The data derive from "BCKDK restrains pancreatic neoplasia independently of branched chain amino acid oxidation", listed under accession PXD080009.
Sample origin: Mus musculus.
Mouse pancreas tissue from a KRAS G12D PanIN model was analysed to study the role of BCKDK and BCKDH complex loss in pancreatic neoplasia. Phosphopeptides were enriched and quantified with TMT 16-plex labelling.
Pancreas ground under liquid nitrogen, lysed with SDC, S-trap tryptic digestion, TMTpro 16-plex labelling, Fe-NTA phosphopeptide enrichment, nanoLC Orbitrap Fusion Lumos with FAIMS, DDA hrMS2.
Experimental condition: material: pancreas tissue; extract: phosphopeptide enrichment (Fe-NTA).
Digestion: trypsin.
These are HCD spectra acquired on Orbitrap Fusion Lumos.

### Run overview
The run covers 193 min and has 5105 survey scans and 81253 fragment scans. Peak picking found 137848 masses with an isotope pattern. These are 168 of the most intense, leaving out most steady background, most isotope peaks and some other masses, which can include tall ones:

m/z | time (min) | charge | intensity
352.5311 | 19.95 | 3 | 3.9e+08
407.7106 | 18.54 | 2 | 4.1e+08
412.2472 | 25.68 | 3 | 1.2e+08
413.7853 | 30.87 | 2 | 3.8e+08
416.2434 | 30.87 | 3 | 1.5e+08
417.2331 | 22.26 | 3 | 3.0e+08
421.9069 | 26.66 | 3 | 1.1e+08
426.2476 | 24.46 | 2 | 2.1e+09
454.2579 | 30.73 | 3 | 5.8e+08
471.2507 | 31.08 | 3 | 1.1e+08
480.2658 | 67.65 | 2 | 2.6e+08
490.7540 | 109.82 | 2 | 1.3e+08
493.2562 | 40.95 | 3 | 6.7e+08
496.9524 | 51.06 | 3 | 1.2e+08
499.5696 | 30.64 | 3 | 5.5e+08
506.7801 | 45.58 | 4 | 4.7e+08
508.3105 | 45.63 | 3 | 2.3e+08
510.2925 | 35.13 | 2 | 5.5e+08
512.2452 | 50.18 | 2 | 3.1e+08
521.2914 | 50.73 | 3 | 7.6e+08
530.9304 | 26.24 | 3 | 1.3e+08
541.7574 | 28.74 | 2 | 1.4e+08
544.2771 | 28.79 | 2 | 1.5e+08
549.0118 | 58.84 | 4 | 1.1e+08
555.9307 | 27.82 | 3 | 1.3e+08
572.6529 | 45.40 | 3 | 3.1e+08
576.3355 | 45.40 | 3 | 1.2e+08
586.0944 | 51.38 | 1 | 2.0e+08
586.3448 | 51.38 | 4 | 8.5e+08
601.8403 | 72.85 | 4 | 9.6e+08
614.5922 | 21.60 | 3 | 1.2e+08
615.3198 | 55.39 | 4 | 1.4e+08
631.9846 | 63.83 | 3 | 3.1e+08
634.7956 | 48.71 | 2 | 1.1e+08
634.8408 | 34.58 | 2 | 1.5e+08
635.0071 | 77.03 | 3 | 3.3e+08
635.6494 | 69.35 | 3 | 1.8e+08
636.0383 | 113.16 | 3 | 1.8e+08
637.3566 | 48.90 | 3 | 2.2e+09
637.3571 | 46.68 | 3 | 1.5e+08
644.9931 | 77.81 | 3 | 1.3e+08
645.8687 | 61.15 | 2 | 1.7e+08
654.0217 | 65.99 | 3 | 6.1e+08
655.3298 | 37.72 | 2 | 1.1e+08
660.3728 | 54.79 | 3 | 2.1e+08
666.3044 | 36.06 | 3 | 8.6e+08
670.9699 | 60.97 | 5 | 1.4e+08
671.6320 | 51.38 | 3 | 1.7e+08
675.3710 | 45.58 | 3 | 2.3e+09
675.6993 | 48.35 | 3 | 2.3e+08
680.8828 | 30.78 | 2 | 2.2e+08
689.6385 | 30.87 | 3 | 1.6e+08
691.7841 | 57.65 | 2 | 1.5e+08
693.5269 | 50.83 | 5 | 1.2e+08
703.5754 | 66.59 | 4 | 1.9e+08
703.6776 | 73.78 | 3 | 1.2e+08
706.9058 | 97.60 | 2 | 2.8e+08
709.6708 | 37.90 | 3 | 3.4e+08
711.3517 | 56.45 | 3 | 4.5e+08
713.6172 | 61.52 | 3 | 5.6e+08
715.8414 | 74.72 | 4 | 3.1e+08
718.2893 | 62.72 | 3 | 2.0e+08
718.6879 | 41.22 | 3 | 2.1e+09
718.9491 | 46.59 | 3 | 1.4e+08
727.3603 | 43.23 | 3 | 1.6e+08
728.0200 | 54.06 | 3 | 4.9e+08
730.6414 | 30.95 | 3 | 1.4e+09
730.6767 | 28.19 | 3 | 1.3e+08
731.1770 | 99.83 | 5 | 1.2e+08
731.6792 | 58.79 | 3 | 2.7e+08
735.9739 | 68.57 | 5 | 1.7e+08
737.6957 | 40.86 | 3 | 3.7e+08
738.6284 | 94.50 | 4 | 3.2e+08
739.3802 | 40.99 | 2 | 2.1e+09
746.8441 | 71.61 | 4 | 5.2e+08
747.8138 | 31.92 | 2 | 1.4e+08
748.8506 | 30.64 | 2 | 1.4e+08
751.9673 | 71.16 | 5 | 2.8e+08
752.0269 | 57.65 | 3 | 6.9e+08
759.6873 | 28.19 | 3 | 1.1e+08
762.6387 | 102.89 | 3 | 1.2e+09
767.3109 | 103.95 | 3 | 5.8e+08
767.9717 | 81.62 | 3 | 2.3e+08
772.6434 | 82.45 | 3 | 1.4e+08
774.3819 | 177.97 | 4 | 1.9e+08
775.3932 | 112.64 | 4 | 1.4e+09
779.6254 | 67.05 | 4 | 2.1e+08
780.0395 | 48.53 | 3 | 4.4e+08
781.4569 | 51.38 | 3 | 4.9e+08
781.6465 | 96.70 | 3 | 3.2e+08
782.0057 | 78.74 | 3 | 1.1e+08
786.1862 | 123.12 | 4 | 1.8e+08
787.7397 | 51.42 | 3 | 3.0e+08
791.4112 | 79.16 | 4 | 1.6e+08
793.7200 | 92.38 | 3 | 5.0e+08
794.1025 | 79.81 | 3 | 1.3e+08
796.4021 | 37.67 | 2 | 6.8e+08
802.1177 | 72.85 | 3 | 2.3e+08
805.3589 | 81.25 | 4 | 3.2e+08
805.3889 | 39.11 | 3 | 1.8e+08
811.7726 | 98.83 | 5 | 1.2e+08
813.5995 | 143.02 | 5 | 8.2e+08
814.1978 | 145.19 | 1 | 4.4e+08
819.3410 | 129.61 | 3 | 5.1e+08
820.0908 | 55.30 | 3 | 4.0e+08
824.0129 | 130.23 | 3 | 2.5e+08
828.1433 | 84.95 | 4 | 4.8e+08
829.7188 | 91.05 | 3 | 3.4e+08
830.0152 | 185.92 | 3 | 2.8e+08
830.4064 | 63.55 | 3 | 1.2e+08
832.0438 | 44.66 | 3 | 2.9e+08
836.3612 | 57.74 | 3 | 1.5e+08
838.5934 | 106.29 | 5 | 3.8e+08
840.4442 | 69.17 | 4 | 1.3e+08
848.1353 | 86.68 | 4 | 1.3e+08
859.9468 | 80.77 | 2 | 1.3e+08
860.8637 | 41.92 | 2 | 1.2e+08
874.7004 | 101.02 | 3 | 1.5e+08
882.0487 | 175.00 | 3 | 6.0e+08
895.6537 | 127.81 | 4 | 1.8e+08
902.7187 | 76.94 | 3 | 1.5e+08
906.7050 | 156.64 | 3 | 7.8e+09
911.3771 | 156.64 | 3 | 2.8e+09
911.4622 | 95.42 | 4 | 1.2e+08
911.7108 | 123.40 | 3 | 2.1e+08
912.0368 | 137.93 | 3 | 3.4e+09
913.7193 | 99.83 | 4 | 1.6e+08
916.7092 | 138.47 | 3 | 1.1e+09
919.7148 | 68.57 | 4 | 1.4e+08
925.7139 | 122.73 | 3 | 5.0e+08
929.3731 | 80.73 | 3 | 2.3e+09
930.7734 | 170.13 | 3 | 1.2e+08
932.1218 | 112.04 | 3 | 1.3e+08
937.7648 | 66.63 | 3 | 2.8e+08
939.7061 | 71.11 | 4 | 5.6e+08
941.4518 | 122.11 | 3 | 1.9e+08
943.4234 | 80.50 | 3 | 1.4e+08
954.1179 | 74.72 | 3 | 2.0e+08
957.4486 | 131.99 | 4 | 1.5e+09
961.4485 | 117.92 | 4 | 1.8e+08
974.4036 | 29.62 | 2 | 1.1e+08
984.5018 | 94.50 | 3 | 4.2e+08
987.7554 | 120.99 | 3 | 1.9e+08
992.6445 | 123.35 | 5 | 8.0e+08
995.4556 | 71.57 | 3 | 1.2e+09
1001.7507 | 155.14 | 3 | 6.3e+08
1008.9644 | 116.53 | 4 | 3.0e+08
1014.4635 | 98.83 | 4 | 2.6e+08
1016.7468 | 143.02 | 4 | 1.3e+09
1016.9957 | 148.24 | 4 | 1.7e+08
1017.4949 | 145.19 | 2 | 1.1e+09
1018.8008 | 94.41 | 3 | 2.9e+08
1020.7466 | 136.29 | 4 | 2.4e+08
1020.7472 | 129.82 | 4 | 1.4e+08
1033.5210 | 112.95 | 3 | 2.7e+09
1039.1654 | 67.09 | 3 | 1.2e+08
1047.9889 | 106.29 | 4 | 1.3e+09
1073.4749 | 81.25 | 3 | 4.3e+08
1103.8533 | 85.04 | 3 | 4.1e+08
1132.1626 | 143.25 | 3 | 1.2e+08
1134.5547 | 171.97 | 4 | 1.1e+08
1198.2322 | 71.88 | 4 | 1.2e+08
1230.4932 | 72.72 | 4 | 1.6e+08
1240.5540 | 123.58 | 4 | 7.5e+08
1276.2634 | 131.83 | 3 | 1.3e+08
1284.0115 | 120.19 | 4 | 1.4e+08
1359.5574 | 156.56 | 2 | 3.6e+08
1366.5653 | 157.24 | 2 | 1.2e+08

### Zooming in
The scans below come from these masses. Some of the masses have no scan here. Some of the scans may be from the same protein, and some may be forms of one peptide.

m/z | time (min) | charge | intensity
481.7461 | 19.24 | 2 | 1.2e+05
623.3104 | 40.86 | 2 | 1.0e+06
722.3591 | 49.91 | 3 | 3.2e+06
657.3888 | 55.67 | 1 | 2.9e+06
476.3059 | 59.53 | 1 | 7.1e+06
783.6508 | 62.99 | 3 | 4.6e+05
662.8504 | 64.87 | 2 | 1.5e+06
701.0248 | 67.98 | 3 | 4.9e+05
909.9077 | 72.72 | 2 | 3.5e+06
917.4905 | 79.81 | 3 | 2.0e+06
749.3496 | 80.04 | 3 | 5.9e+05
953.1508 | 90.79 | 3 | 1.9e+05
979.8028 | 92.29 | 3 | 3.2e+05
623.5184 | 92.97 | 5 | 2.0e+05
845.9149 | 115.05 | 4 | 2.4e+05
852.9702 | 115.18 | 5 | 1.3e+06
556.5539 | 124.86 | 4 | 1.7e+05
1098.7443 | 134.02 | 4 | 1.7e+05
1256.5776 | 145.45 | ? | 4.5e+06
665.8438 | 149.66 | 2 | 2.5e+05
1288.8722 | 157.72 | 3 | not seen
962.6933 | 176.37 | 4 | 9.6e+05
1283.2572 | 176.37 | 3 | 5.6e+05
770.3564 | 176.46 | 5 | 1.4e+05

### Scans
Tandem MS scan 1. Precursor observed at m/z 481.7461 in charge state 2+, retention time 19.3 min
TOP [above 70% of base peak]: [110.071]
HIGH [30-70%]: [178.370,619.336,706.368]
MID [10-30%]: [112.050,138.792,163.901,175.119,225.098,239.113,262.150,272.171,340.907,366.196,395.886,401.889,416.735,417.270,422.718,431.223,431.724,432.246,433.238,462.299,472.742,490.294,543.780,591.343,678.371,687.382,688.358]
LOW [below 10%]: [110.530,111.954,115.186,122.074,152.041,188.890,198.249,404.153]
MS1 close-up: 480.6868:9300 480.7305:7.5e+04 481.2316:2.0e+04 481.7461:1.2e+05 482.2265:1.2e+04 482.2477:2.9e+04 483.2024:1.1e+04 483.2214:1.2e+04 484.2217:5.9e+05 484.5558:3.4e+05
Labelled peaks: none made
Leading candidate: not identified

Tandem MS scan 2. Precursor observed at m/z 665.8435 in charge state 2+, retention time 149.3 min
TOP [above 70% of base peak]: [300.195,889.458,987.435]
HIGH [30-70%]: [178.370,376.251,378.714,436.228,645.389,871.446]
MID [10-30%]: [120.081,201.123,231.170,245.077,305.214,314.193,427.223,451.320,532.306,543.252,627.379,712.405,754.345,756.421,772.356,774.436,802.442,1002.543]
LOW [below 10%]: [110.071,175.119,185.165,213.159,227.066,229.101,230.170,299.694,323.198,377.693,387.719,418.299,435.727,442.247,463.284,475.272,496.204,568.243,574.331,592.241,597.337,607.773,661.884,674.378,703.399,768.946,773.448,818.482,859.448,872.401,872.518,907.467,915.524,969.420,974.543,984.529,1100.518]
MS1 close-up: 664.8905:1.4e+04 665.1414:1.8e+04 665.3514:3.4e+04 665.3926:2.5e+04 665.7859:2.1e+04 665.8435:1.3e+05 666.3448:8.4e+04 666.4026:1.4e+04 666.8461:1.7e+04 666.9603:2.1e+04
Labelled peaks:
y2-H2O 213.159
y2 231.170
whole tag 305.214
b1 376.251
b2 463.284
b3-H3PO4 532.306
b4-H3PO4 645.389
b5-H3PO4 774.436
b5 872.401
b6-H3PO4 889.458
b6-H2O 969.420
b6 987.435
b7-H3PO4 1002.543
b7 1100.518
Leading candidate: [+304.2071]-ASS[+79.9663]LEDLVL (high); alternatively [+304.2071]-AS[+79.9663]SLEDLVL (very low)
The peaks do not settle the modification site.

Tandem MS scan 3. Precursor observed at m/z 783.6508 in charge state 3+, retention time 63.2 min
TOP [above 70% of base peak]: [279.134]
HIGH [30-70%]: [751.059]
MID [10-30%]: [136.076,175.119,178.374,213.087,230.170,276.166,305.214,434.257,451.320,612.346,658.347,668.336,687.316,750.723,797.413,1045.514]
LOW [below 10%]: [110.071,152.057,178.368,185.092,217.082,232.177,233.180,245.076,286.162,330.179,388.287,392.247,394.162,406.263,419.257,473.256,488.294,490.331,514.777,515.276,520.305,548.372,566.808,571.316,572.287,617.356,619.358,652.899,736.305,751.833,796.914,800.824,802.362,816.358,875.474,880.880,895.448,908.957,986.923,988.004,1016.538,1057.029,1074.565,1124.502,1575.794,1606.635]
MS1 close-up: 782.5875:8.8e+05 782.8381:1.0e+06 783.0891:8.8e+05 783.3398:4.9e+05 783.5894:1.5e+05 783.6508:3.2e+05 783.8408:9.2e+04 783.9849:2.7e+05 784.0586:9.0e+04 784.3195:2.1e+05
Labelled peaks:
imm. Y 136.076
y2 279.134
whole tag 305.214
b1 392.247
y3 394.162
b6^2 473.256
b7-H3PO4^2 514.777
b7-H3PO4^2+i 515.276
b2 520.305
b8-H3PO4^2 572.287
b10-H3PO4^2 687.316
b10^2 736.305
b11-H3PO4^2 751.833
b11^2 800.824
b12-H3PO4^2 816.358
b13-H3PO4^2 880.880
b15-H3PO4^2 986.923
Leading candidate: [+304.2071]-SQGPRDT[+79.9663]DDDEEEPDPY (very high)

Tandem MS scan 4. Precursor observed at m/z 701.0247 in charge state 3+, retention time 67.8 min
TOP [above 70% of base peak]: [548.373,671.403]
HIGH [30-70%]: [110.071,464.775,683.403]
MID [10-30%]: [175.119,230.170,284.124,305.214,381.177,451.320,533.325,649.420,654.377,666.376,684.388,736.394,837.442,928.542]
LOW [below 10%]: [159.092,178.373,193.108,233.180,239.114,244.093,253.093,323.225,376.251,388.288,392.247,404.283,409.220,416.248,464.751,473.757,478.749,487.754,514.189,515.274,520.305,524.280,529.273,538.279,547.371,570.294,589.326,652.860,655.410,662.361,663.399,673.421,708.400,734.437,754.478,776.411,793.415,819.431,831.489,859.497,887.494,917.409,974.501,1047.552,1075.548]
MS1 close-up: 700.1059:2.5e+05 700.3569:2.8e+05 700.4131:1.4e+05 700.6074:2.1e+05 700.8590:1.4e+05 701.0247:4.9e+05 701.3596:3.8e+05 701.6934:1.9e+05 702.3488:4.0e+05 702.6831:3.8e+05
Labelled peaks:
imm. H 110.071
internal-PAD 284.124
whole tag 305.214
internal-PPAD 381.177
b1 392.247
y5^2 416.248
y1 451.320
y6^2 464.775
b6-H3PO4^2 487.754
b2 520.305
b7-H3PO4^2 538.279
y2 548.373
b3-H3PO4 589.326
y3 663.399
y4 734.437
b4-H3PO4 736.394
y5 831.489
b5-H3PO4 837.442
b5-H2O 917.409
y6 928.542
b6-H3PO4 974.501
b7-H3PO4 1075.548
Leading candidate: [+304.2071]-SQS[+79.9663]FTHTPPADPK[+304.2071] (high)

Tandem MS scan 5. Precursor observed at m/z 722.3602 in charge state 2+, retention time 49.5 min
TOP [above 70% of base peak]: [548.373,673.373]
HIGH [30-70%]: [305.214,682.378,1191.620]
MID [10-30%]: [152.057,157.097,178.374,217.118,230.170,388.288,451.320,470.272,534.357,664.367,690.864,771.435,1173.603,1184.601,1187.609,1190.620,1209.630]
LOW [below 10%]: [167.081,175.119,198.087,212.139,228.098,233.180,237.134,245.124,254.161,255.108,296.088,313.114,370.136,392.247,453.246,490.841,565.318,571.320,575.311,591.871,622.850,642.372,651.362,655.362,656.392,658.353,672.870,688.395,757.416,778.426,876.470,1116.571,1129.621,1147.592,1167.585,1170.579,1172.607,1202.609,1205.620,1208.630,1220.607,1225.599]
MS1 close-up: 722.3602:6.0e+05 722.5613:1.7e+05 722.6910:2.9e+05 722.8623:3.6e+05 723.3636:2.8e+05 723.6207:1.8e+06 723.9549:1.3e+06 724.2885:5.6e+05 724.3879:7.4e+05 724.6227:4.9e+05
Labelled peaks:
y2 217.118
whole tag 305.214
b1 392.247
y4-NH3 453.246
y4 470.272
b8-H3PO4^2 565.318
y5 571.320
b3-H3PO4 575.311
y6 658.353
p-H3PO4^2 673.373
b4-H3PO4 688.395
y7 771.435
b6-H3PO4 876.470
b8-H3PO4 1129.621
Leading candidate: [+304.2071]-SNS[+79.9663]LSTPRPT (high)

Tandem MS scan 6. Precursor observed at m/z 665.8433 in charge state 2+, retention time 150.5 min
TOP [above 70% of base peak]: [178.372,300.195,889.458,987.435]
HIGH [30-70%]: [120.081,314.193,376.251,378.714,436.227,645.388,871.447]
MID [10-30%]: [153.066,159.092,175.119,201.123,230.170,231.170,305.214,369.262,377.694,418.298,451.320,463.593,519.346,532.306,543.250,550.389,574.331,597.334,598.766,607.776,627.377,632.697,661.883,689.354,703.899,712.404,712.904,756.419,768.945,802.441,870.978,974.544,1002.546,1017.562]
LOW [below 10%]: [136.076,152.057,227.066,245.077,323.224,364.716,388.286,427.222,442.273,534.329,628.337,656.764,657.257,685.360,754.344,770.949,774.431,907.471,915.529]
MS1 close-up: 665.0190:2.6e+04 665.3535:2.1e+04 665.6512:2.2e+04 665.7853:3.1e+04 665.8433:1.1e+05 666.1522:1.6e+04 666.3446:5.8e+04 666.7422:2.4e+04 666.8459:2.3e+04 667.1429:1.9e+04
The same precursor as scan 2. A modification may sit on another residue here, which would move the fragments between the two sites. Shared peaks include that scan's b1, b6 and y2.
Labelled peaks:
y2 231.170
whole tag 305.214
b1 376.251
b3-H3PO4 532.306
b2 543.250
b4-H3PO4 645.388
b5-H3PO4 774.431
b6-H3PO4 889.458
b6 987.435
b7-H3PO4 1002.546
Leading candidate: [+304.2071]-AS[+79.9663]SLEDLVL (low); alternatively [+304.2071]-ASS[+79.9663]LEDLVL (low)
The peaks do not settle the modification site.

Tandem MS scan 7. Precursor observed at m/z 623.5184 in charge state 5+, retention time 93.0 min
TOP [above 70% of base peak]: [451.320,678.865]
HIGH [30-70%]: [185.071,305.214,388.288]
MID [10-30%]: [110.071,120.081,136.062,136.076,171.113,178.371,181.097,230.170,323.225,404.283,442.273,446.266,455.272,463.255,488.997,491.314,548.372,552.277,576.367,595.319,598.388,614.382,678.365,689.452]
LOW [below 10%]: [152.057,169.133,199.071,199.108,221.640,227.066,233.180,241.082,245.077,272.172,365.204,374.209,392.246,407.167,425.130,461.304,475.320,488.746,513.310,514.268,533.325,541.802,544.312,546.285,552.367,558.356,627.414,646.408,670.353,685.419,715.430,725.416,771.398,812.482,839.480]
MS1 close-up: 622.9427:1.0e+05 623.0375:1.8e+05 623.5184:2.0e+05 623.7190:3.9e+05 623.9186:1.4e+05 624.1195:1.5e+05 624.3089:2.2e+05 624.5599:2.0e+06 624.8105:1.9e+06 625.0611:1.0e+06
Labelled peaks: none made
Leading candidate: none found

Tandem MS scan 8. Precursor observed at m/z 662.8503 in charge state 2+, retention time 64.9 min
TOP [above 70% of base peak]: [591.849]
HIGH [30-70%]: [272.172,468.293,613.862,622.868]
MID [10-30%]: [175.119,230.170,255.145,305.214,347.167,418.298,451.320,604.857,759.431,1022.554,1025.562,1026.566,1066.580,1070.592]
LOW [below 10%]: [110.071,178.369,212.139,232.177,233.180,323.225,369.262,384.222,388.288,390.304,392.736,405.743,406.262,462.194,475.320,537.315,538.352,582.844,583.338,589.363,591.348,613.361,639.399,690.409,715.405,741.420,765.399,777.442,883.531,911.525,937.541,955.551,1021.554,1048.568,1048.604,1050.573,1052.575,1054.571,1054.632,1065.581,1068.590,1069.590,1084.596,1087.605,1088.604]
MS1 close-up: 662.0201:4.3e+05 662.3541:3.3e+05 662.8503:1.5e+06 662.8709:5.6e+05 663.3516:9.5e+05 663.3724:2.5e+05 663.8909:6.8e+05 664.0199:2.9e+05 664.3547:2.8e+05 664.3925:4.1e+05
Labelled peaks:
y1 175.119
y2-NH3 255.145
y2 272.172
whole tag 305.214
a1 390.304
b1 418.298
y4 468.293
b2 475.320
y5-H3PO4 537.315
b3 589.363
p-H3PO4^2 613.862
b4 690.409
b5-H3PO4 759.431
b7-H3PO4 955.551
Leading candidate: [+304.2071]-LGNTS[+79.9663]PVPR (very high)

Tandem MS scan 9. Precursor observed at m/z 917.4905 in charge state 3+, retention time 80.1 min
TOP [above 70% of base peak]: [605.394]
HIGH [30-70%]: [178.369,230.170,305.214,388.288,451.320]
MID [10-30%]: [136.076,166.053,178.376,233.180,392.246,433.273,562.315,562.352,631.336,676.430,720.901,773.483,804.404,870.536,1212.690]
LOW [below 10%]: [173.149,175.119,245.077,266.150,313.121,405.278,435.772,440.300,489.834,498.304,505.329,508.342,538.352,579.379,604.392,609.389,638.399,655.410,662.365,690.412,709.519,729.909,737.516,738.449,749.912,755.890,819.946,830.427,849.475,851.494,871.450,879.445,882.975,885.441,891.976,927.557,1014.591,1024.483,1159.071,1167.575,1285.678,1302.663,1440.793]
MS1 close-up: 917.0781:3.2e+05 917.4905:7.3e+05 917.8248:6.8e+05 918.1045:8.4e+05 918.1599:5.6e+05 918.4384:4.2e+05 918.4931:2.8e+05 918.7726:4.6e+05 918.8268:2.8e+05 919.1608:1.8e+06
Labelled peaks:
internal-PPA 266.150
whole tag 305.214
a1 405.278
b1 433.273
y6^2 435.772
y1 451.320
y2 508.342
b2 562.315
internal-K[+304.2071]E 562.352
y3 605.394
b3-H3PO4 631.336
y11-H2O^2 662.365
y4 676.430
b7-H3PO4^2 720.901
y5 773.483
b9-H3PO4^2 819.946
y6 870.536
b5-H3PO4 879.445
b11-H3PO4^2 891.976
y7 927.557
y8 1014.591
y10 1212.690
b7-H3PO4 1440.793
Leading candidate: [+304.2071]-QES[+79.9663]FTK[+304.2071]EPTSGPPAPGK[+304.2071] (high); alternatively [+304.2071]-QESFT[+79.9663]K[+304.2071]EPTSGPPAPGK[+304.2071] (very low)
The peaks do not settle the modification site.

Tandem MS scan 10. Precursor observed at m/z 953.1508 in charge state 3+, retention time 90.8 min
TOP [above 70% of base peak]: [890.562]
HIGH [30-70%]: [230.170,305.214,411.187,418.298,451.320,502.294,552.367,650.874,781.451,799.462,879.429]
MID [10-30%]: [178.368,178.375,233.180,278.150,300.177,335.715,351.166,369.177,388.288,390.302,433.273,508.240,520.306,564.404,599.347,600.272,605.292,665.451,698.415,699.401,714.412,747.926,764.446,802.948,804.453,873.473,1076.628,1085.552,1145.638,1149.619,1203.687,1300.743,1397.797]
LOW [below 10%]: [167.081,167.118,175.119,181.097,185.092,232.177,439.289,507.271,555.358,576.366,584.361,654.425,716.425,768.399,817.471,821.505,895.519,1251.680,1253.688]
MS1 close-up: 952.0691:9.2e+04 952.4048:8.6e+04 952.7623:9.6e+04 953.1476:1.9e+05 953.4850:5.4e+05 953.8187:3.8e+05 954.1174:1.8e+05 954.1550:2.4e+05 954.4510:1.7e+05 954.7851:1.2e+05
Labelled peaks:
internal-PS-H2O 167.081
internal-PS 185.092
whole tag 305.214
internal-PPTD 411.187
b2 433.273
y1 451.320
b3-H3PO4 502.294
internal-PPPTD 508.240
y2 552.367
b4-H3PO4 599.347
b3 600.272
internal-PPPPTD 605.292
y9^2 650.874
y3 665.451
b5-H3PO4 698.415
y10^2 699.401
y11^2 747.926
b6-H3PO4 799.462
b6-H2O 879.429
y5 890.562
y8 1203.687
y9 1300.743
y10 1397.797
Leading candidate: [+304.2071]-GAS[+79.9663]PVTPSTT[+79.9663]PPPPTDPQLTK[+304.2071] (low); alternatively [+304.2071]-GAS[+79.9663]PVTPS[+79.9663]TTPPPPTDPQLTK[+304.2071] (very low); alternatively [+304.2071]-GAS[+79.9663]PVT[+79.9663]PSTTPPPPTDPQLTK[+304.2071] (very low); alternatively [+304.2071]-GAS[+79.9663]PVTPST[+79.9663]TPPPPTDPQLTK[+304.2071] (very low)
The peaks do not settle the modification site.

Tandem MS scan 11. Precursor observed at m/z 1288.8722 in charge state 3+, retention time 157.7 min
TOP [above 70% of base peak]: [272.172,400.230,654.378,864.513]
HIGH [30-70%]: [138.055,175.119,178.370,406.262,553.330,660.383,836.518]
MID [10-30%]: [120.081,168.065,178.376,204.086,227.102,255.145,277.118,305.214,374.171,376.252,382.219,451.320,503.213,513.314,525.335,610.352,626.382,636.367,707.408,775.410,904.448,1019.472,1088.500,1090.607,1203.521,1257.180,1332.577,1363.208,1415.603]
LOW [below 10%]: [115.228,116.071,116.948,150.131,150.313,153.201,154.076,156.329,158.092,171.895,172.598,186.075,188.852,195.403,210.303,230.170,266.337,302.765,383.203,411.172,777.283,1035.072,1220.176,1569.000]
Labelled peaks:
imm. F 120.081
y1-NH3 158.092
y1 175.119
internal-PE 227.102
y2-NH3 255.145
y2 272.172
internal-EF 277.118
whole tag 305.214
internal-PEF 374.171
y3-H2O 382.219
y3-NH3 383.203
y3 400.230
b1 406.262
internal-PEFE 503.213
y4 513.314
a2 525.335
b2 553.330
a3 626.382
b3-H2O 636.367
b3 654.378
y5 660.383
y6 775.410
a5 836.518
b5 864.513
y7 904.448
y8 1019.472
y9-H3PO4 1088.500
b7 1090.607
y10-H3PO4 1203.521
y11-H3PO4 1332.577
Leading candidate: [+304.2071]-TFTPLPEFEQDEDDGEVT[+79.9663]EDS[+79.9663]DEDFIQPR (very high)

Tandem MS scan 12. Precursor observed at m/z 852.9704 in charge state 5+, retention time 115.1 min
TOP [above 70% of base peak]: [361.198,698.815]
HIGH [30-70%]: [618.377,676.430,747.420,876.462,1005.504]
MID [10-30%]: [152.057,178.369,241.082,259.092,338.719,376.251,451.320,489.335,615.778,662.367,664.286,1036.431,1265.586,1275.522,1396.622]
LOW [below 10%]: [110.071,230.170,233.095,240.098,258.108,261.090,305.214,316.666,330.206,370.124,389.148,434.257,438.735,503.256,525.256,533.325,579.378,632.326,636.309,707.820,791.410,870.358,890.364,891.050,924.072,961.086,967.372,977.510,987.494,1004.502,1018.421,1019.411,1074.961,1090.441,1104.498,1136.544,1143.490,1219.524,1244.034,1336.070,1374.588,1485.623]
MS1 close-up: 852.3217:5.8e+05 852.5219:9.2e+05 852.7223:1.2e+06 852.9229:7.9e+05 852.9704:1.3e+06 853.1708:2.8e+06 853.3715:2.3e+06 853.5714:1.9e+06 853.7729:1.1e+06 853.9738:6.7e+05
Labelled peaks:
imm. H 110.071
internal-EM-CO 233.095
internal-EQ-H2O 240.098
internal-EE-H2O 241.082
internal-EQ 258.108
internal-EE 259.092
internal-EM 261.090
whole tag 305.214
y4^2 316.666
y2 361.198
b1 376.251
internal-MEQ 389.148
b2 489.335
y9^2 615.778
b3 618.377
y4 632.326
y11-H3PO4^2 698.815
b4 747.420
b5 876.462
a6 977.510
b6-H2O 987.494
b6 1005.504
y16-H3PO4^2 1018.421
y17-H3PO4^2 1074.961
b7 1136.544
y18-H3PO4^2 1143.490
b8 1265.586
y22-H3PO4^2 1336.070
y11-H3PO4 1396.622
Leading candidate: [+304.2071]-ALEEEEMEQVGQAEHLEEEHDPS[+79.9663]PEEQDRDWR (very high)

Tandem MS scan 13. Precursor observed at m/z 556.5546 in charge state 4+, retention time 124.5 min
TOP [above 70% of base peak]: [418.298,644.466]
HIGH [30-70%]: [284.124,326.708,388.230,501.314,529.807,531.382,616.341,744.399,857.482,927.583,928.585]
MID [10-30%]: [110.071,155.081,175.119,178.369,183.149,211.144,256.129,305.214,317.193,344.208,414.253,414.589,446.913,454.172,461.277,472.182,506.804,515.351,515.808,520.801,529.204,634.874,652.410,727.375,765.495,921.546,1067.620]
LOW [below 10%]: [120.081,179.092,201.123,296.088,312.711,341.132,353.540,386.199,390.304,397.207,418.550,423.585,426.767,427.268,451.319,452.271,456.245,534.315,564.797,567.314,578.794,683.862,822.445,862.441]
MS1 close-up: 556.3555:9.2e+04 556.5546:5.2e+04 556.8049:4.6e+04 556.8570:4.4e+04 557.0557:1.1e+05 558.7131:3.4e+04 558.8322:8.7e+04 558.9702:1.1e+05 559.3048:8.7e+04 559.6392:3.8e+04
Labelled peaks:
imm. H 110.071
y1 175.119
internal-PL-CO 183.149
internal-IS 201.123
internal-PL 211.144
whole tag 305.214
y3 317.193
b3^2 326.708
b7^3 386.199
y4 388.230
a1 390.304
b1 418.298
b8^3 418.550
b5^2 426.767
b9^3 456.245
b6-H3PO4^2 461.277
y5 501.314
b2 515.351
b7-H3PO4^2 529.807
y10^2 534.315
internal-PLLQD 567.314
b7^2 578.794
y6 616.341
b9-H3PO4^2 634.874
b3 652.410
b9^2 683.862
y7-NH3 727.375
y7 744.399
b4 765.495
y8 857.482
b6-H3PO4 921.546
y10 1067.620
Leading candidate: [+304.2071]-LPHISS[+79.9663]HPLLQDLAAAR (moderate); alternatively [+304.2071]-LPHIS[+79.9663]SHPLLQDLAAAR (very low)
The peaks do not settle the modification site.

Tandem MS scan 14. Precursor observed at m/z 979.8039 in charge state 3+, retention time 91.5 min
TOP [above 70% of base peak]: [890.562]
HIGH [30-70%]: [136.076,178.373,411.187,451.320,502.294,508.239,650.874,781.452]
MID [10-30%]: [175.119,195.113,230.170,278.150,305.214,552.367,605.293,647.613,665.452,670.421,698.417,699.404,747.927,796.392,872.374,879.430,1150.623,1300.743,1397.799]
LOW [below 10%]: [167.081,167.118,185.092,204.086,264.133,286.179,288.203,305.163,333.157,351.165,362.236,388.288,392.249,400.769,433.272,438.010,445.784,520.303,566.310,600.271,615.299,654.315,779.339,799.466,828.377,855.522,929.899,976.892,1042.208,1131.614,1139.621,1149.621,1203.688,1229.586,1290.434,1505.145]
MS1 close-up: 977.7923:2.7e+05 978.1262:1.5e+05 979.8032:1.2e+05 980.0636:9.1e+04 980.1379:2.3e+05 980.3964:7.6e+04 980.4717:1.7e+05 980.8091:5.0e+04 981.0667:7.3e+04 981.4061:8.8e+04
Labelled peaks:
internal-PP-CO 167.118
internal-PP 195.113
whole tag 305.214
b1 362.236
internal-PPTD 411.187
b2 433.272
y5^2 445.784
y1 451.320
b3-H3PO4 502.294
internal-PPPTD 508.239
y2 552.367
b3 600.271
internal-PPPPTD 605.293
y9^2 650.874
y3 665.452
b5-H3PO4 698.417
y10^2 699.404
y11^2 747.927
b5 796.392
b6-H3PO4 799.466
b6-H2O 879.430
y5 890.562
y8 1203.688
y9 1300.743
y10 1397.799
Leading candidate: [+304.2071]-GAS[+79.9663]PVTPS[+79.9663]TT[+79.9663]PPPPTDPQLTK[+304.2071] (very low); alternatively [+304.2071]-GAS[+79.9663]PVT[+79.9663]PSTT[+79.9663]PPPPTDPQLTK[+304.2071] (very low); alternatively [+304.2071]-GAS[+79.9663]PVT[+79.9663]PS[+79.9663]TTPPPPTDPQLTK[+304.2071] (very low); alternatively [+304.2071]-GAS[+79.9663]PVTPST[+79.9663]T[+79.9663]PPPPTDPQLTK[+304.2071] (very low)
The peaks do not settle the modification site.

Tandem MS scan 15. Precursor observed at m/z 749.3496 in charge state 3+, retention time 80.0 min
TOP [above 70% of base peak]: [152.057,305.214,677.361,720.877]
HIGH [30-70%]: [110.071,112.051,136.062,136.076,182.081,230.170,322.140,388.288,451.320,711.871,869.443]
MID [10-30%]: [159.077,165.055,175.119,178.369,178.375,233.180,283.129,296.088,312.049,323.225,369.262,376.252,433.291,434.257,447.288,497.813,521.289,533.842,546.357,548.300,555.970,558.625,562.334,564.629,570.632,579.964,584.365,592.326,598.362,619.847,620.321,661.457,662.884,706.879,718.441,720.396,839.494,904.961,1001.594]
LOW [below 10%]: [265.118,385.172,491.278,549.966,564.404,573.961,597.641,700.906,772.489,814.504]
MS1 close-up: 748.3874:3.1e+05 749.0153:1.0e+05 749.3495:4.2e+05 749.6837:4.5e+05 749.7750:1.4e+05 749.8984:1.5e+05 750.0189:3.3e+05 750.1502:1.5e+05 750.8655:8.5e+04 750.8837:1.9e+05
Labelled peaks:
imm. Y 136.076
y1 182.081
y2-H2O 265.118
y2 283.129
whole tag 305.214
y3-H2O 322.140
b1^2 369.262
b2^2 433.291
b3^2 497.813
b4^2 562.334
b5^2 619.847
b6^2 677.361
b7-H2O^2 711.871
b7^2 720.877
b10-H3PO4^2 869.443
b11-H3PO4^2 904.961
Leading candidate: [+304.2071]-K[+304.2071]QEEDDSLS[+79.9663]DAGTY (moderate); alternatively [+304.2071]-K[+304.2071]QEEDDS[+79.9663]LSDAGTY (very low)
The peaks do not settle the modification site.

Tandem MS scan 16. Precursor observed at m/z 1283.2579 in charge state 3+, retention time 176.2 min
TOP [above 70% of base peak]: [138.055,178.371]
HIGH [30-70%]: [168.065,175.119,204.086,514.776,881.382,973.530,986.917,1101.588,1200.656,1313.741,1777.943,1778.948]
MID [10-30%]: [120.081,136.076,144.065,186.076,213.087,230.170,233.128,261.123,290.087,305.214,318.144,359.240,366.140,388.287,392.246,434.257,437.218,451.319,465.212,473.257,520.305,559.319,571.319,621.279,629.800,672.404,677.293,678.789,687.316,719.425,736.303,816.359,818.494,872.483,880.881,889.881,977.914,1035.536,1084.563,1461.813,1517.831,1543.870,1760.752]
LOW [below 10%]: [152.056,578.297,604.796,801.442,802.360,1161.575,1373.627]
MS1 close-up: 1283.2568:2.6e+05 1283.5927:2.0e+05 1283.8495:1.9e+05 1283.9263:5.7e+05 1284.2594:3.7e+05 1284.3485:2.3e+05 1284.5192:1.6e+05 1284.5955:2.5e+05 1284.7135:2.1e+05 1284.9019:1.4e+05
Relative to scan 3, this peptide measures about 1498.82 Da heavier. Recurring here: that scan's b1, b2, b6^2 and b10^2. Shifted by that mass: that scan's y2 to 1777.943 (y16 here).
Labelled peaks:
imm. F 120.081
imm. Y 136.076
y1 175.119
internal-PD 213.087
internal-PY-CO 233.128
internal-PY 261.123
whole tag 305.214
internal-PYG 318.144
y3 359.240
b1 392.246
internal-PYGF 465.212
b6^2 473.257
b7-H3PO4^2 514.776
b2 520.305
y5 559.319
internal-PYGFI 578.297
b8^2 621.279
b9-H3PO4^2 629.800
y6 672.404
internal-PDPYGF 677.293
b9^2 678.789
b10-H3PO4^2 687.316
b10^2 736.303
y7 801.442
b12-H3PO4^2 816.359
y8 872.483
b13-H3PO4^2 880.881
b13-H3PO4^2+i 881.382
y9 973.530
b15-H3PO4^2 986.917
y10-NH3 1084.563
y10 1101.588
y11 1200.656
y12 1313.741
b10-H3PO4 1373.627
y14 1517.831
b13-H3PO4 1760.752
y16 1777.943
y16+i 1778.948
Leading candidate: [+304.2071]-SQGPRDT[+79.9663]DDDEEEPDPYGFIVQTAEIAEIAR (very high)

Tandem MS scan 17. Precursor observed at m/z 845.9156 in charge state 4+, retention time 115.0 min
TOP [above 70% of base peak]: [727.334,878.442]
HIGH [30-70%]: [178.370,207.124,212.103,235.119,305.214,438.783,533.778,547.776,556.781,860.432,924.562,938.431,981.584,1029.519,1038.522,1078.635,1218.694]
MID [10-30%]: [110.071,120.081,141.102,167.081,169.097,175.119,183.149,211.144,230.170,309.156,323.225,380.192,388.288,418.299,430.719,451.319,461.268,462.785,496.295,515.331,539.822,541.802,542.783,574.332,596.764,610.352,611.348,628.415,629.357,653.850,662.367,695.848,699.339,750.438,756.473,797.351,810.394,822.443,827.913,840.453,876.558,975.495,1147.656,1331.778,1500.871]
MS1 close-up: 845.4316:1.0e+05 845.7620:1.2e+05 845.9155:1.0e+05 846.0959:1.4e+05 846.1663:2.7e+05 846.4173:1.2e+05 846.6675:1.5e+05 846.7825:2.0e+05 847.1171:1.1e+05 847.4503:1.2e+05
Labelled peaks:
imm. H 110.071
y1 175.119
whole tag 305.214
b1 418.299
y5^2 438.783
y6^2 496.295
b7-H2O^2 547.776
b7^2 556.781
y9^2 653.850
b3 662.367
y12-H3PO4^2 810.394
b5-H2O 860.432
y5 876.558
b5 878.442
b6 975.495
y16-H3PO4^2 1029.519
Leading candidate: [+304.2071]-IEDSEPHIPLIDDT[+79.9663]DAEDDAPTK[+304.2071]R (moderate); alternatively [+304.2071]-IEDS[+79.9663]EPHIPLIDDTDAEDDAPTK[+304.2071]R (very low)
The peaks do not settle the modification site.

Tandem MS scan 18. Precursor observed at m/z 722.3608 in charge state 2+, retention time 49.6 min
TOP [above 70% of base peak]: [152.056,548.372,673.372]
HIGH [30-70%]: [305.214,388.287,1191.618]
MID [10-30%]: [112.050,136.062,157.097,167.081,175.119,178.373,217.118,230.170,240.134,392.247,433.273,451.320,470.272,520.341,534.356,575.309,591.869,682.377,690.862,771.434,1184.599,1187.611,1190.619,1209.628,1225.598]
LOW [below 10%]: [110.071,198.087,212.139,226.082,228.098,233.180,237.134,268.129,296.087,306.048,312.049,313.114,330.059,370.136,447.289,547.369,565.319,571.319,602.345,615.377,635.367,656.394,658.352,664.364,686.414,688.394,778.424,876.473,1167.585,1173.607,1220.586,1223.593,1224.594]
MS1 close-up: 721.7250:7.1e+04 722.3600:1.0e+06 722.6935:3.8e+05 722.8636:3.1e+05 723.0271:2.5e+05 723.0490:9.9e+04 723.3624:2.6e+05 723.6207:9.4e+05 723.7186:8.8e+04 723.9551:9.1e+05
Same precursor as scan 5 and at about the same time. Recurring here: that scan's b1, y2, y4, y5, y6 and y7.
Labelled peaks:
y2 217.118
whole tag 305.214
b1 392.247
y4 470.272
b8-H3PO4^2 565.319
y5 571.319
b3-H3PO4 575.309
y6 658.352
p-H3PO4^2 673.372
b4-H3PO4 688.394
y7 771.434
b6-H3PO4 876.473
Leading candidate: [+304.2071]-SNS[+79.9663]LSTPRPT (high)

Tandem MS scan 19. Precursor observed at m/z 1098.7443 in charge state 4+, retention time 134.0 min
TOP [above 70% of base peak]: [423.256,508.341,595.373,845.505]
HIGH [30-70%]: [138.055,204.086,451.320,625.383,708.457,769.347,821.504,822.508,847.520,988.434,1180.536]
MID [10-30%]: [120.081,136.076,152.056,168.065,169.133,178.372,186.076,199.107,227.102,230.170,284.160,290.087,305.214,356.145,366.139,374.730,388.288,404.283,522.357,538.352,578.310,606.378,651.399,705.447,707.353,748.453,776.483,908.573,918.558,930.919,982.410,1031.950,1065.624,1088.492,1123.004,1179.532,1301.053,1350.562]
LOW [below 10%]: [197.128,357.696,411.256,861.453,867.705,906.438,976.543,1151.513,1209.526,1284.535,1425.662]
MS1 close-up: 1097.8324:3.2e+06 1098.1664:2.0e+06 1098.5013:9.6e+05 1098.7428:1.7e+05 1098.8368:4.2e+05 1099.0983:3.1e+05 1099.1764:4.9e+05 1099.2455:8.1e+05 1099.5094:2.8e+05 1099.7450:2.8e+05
Labelled peaks:
whole tag 305.214
y1 451.320
y2 508.341
b3 578.310
y3 595.373
b4 707.353
y4 708.457
b12^2 769.347
y6 908.573
b15^2 930.919
b6 982.410
b16^2 988.434
b17^2 1031.950
b18^2 1088.492
b19-H3PO4^2 1123.004
b20-H3PO4^2 1151.513
b10 1284.535
Leading candidate: [+304.2071]-SADEC[+57.0215]DGGSTPRPPEDSLS[+79.9663]GDSDVDTAS[+79.9663]TISLLSGK[+304.2071] (very low); alternatively [+304.2071]-SADEC[+57.0215]DGGSTPRPPEDSLS[+79.9663]GDS[+79.9663]DVDTASTISLLSGK[+304.2071] (very low); alternatively [+304.2071]-SADEC[+57.0215]DGGSTPRPPEDSLS[+79.9663]GDSDVDTAST[+79.9663]ISLLSGK[+304.2071] (very low); alternatively [+304.2071]-SADEC[+57.0215]DGGSTPRPPEDSLS[+79.9663]GDSDVDT[+79.9663]ASTISLLSGK[+304.2071] (very low)
The peaks do not settle the modification site.

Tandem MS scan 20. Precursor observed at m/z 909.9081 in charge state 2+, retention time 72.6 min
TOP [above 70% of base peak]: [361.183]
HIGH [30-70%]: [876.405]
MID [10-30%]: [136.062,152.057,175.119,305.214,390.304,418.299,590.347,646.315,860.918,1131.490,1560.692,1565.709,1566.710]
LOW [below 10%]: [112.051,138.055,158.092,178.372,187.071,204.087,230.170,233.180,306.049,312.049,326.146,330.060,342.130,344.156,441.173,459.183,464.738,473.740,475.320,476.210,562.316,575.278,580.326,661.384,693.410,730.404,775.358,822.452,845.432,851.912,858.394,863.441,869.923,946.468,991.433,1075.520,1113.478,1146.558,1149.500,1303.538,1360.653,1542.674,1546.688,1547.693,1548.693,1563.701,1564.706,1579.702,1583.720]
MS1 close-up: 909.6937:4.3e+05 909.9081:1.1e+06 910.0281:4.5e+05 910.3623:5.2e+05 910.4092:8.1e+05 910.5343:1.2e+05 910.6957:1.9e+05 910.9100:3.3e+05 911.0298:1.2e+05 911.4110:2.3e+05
Labelled peaks:
y1-NH3 158.092
y1 175.119
internal-DA 187.071
whole tag 305.214
y3-NH3 344.156
y3 361.183
a1 390.304
b1 418.299
y4-NH3 459.183
b2 475.320
y4 476.210
y5 575.278
b3 590.347
y6 646.315
b4 661.384
b5-H3PO4 730.404
y7 775.358
b6-H3PO4 845.432
y8-H2O 858.394
p-H3PO4^2 860.918
y8 876.405
y9 991.433
b8-H3PO4 1075.520
y11-H3PO4 1131.490
b9-H3PO4 1146.558
y13-H3PO4 1303.538
b11-H3PO4 1360.653
Leading candidate: [+304.2071]-LGDAS[+79.9663]DTEAVDGER (very high)

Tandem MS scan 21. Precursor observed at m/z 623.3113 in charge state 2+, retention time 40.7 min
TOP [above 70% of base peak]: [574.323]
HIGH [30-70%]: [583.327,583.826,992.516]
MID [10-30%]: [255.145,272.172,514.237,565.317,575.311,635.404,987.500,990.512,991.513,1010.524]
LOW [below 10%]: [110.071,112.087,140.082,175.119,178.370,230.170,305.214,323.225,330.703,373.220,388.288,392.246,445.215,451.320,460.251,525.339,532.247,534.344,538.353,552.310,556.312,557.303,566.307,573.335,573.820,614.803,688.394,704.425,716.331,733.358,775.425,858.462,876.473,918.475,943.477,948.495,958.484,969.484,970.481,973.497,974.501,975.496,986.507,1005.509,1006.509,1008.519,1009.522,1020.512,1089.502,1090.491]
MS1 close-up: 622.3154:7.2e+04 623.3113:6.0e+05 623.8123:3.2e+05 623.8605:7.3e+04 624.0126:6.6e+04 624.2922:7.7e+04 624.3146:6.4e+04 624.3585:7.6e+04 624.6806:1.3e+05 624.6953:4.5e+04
Against scan 5, the neutral mass is about 198.10 Da lighter. Recurring here: that scan's b1. Shifted by that mass: that scan's y4 to 272.172 (y2 here), y5 to 373.220 (y3 here), y6 to 460.251 (y4 here), y7 to 573.335 (y5 here).
Labelled peaks:
imm. R-NH3 112.087
y1 175.119
y2-NH3 255.145
y2 272.172
whole tag 305.214
y3 373.220
b1 392.246
y4 460.251
y5-NH3 556.312
y5 573.335
p-H3PO4^2 574.323
b3-H3PO4 575.311
p-NH3^2 614.803
b4-H3PO4 688.394
b5-H3PO4 775.425
b6-H3PO4 876.473
Leading candidate: [+304.2071]-SNS[+79.9663]LSTPR (high); alternatively [+304.2071]-S[+79.9663]NSLSTPR (very low)
The peaks do not settle the modification site.

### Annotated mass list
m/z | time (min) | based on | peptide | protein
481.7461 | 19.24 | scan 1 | unknown | -
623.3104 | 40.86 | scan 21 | [+304.2071]-SNS[+79.9663]LSTPR (site uncertain) | Cep170b
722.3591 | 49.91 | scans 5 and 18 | [+304.2071]-SNS[+79.9663]LSTPRPT | Cep170b
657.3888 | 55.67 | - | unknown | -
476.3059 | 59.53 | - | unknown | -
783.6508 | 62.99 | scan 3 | [+304.2071]-SQGPRDT[+79.9663]DDDEEEPDPY | Cep170b
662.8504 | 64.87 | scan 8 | [+304.2071]-LGNTS[+79.9663]PVPR | Cep170b
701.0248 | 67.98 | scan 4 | [+304.2071]-SQS[+79.9663]FTHTPPADPK[+304.2071] | Cep170b
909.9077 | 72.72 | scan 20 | [+304.2071]-LGDAS[+79.9663]DTEAVDGER | Cep170b
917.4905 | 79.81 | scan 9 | [+304.2071]-QES[+79.9663]FTK[+304.2071]EPTSGPPAPGK[+304.2071] (site uncertain) | Cep170b
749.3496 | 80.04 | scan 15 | [+304.2071]-K[+304.2071]QEEDDSLS[+79.9663]DAGTY (site uncertain) | Cep170b
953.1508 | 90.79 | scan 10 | [+304.2071]-GAS[+79.9663]PVTPSTT[+79.9663]PPPPTDPQLTK[+304.2071] (site uncertain) | Cep170b
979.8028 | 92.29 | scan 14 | [+304.2071]-GAS[+79.9663]PVTPS[+79.9663]TT[+79.9663]PPPPTDPQLTK[+304.2071] (site uncertain) | Cep170b
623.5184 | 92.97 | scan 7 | unknown | -
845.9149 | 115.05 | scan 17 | [+304.2071]-IEDSEPHIPLIDDT[+79.9663]DAEDDAPTK[+304.2071]R (site uncertain) | Atp2b1
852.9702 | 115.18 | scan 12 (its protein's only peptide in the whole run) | [+304.2071]-ALEEEEMEQVGQAEHLEEEHDPS[+79.9663]PEEQDRDWR | Golim4 (rests on one peptide)
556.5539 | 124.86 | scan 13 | [+304.2071]-LPHISS[+79.9663]HPLLQDLAAAR (site uncertain) | Cep170b
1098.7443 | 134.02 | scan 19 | [+304.2071]-SADEC[+57.0215]DGGSTPRPPEDSLS[+79.9663]GDSDVDTAS[+79.9663]TISLLSGK[+304.2071] (only a guess) | Cep170b, if the peptide is right
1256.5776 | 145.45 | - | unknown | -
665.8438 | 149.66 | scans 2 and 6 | [+304.2071]-ASS[+79.9663]LEDLVL (site uncertain) | Skic2
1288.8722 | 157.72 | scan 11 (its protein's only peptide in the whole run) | [+304.2071]-TFTPLPEFEQDEDDGEVT[+79.9663]EDS[+79.9663]DEDFIQPR | Trim33 (rests on one peptide)
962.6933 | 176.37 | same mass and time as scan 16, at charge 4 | [+304.2071]-SQGPRDT[+79.9663]DDDEEEPDPYGFIVQTAEIAEIAR | Cep170b
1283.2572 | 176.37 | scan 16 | [+304.2071]-SQGPRDT[+79.9663]DDDEEEPDPYGFIVQTAEIAEIAR | Cep170b
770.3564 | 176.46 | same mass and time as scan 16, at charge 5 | [+304.2071]-SQGPRDT[+79.9663]DDDEEEPDPYGFIVQTAEIAEIAR | Cep170b

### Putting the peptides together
- Scans 3, 4, 5, 8, 9, 10, 13, 14, 15, 16, 18, 20 and 21: 11 peptides of Centrosomal protein of 170 kDa protein B (Cep170b, Q80U49). These scans cover residues 419-431, 474-482, 532-552, 555-568, 860-893, 1099-1108, 1118-1131 and 1283-1313 of its 1574 residues. Scan 19 may belong here too.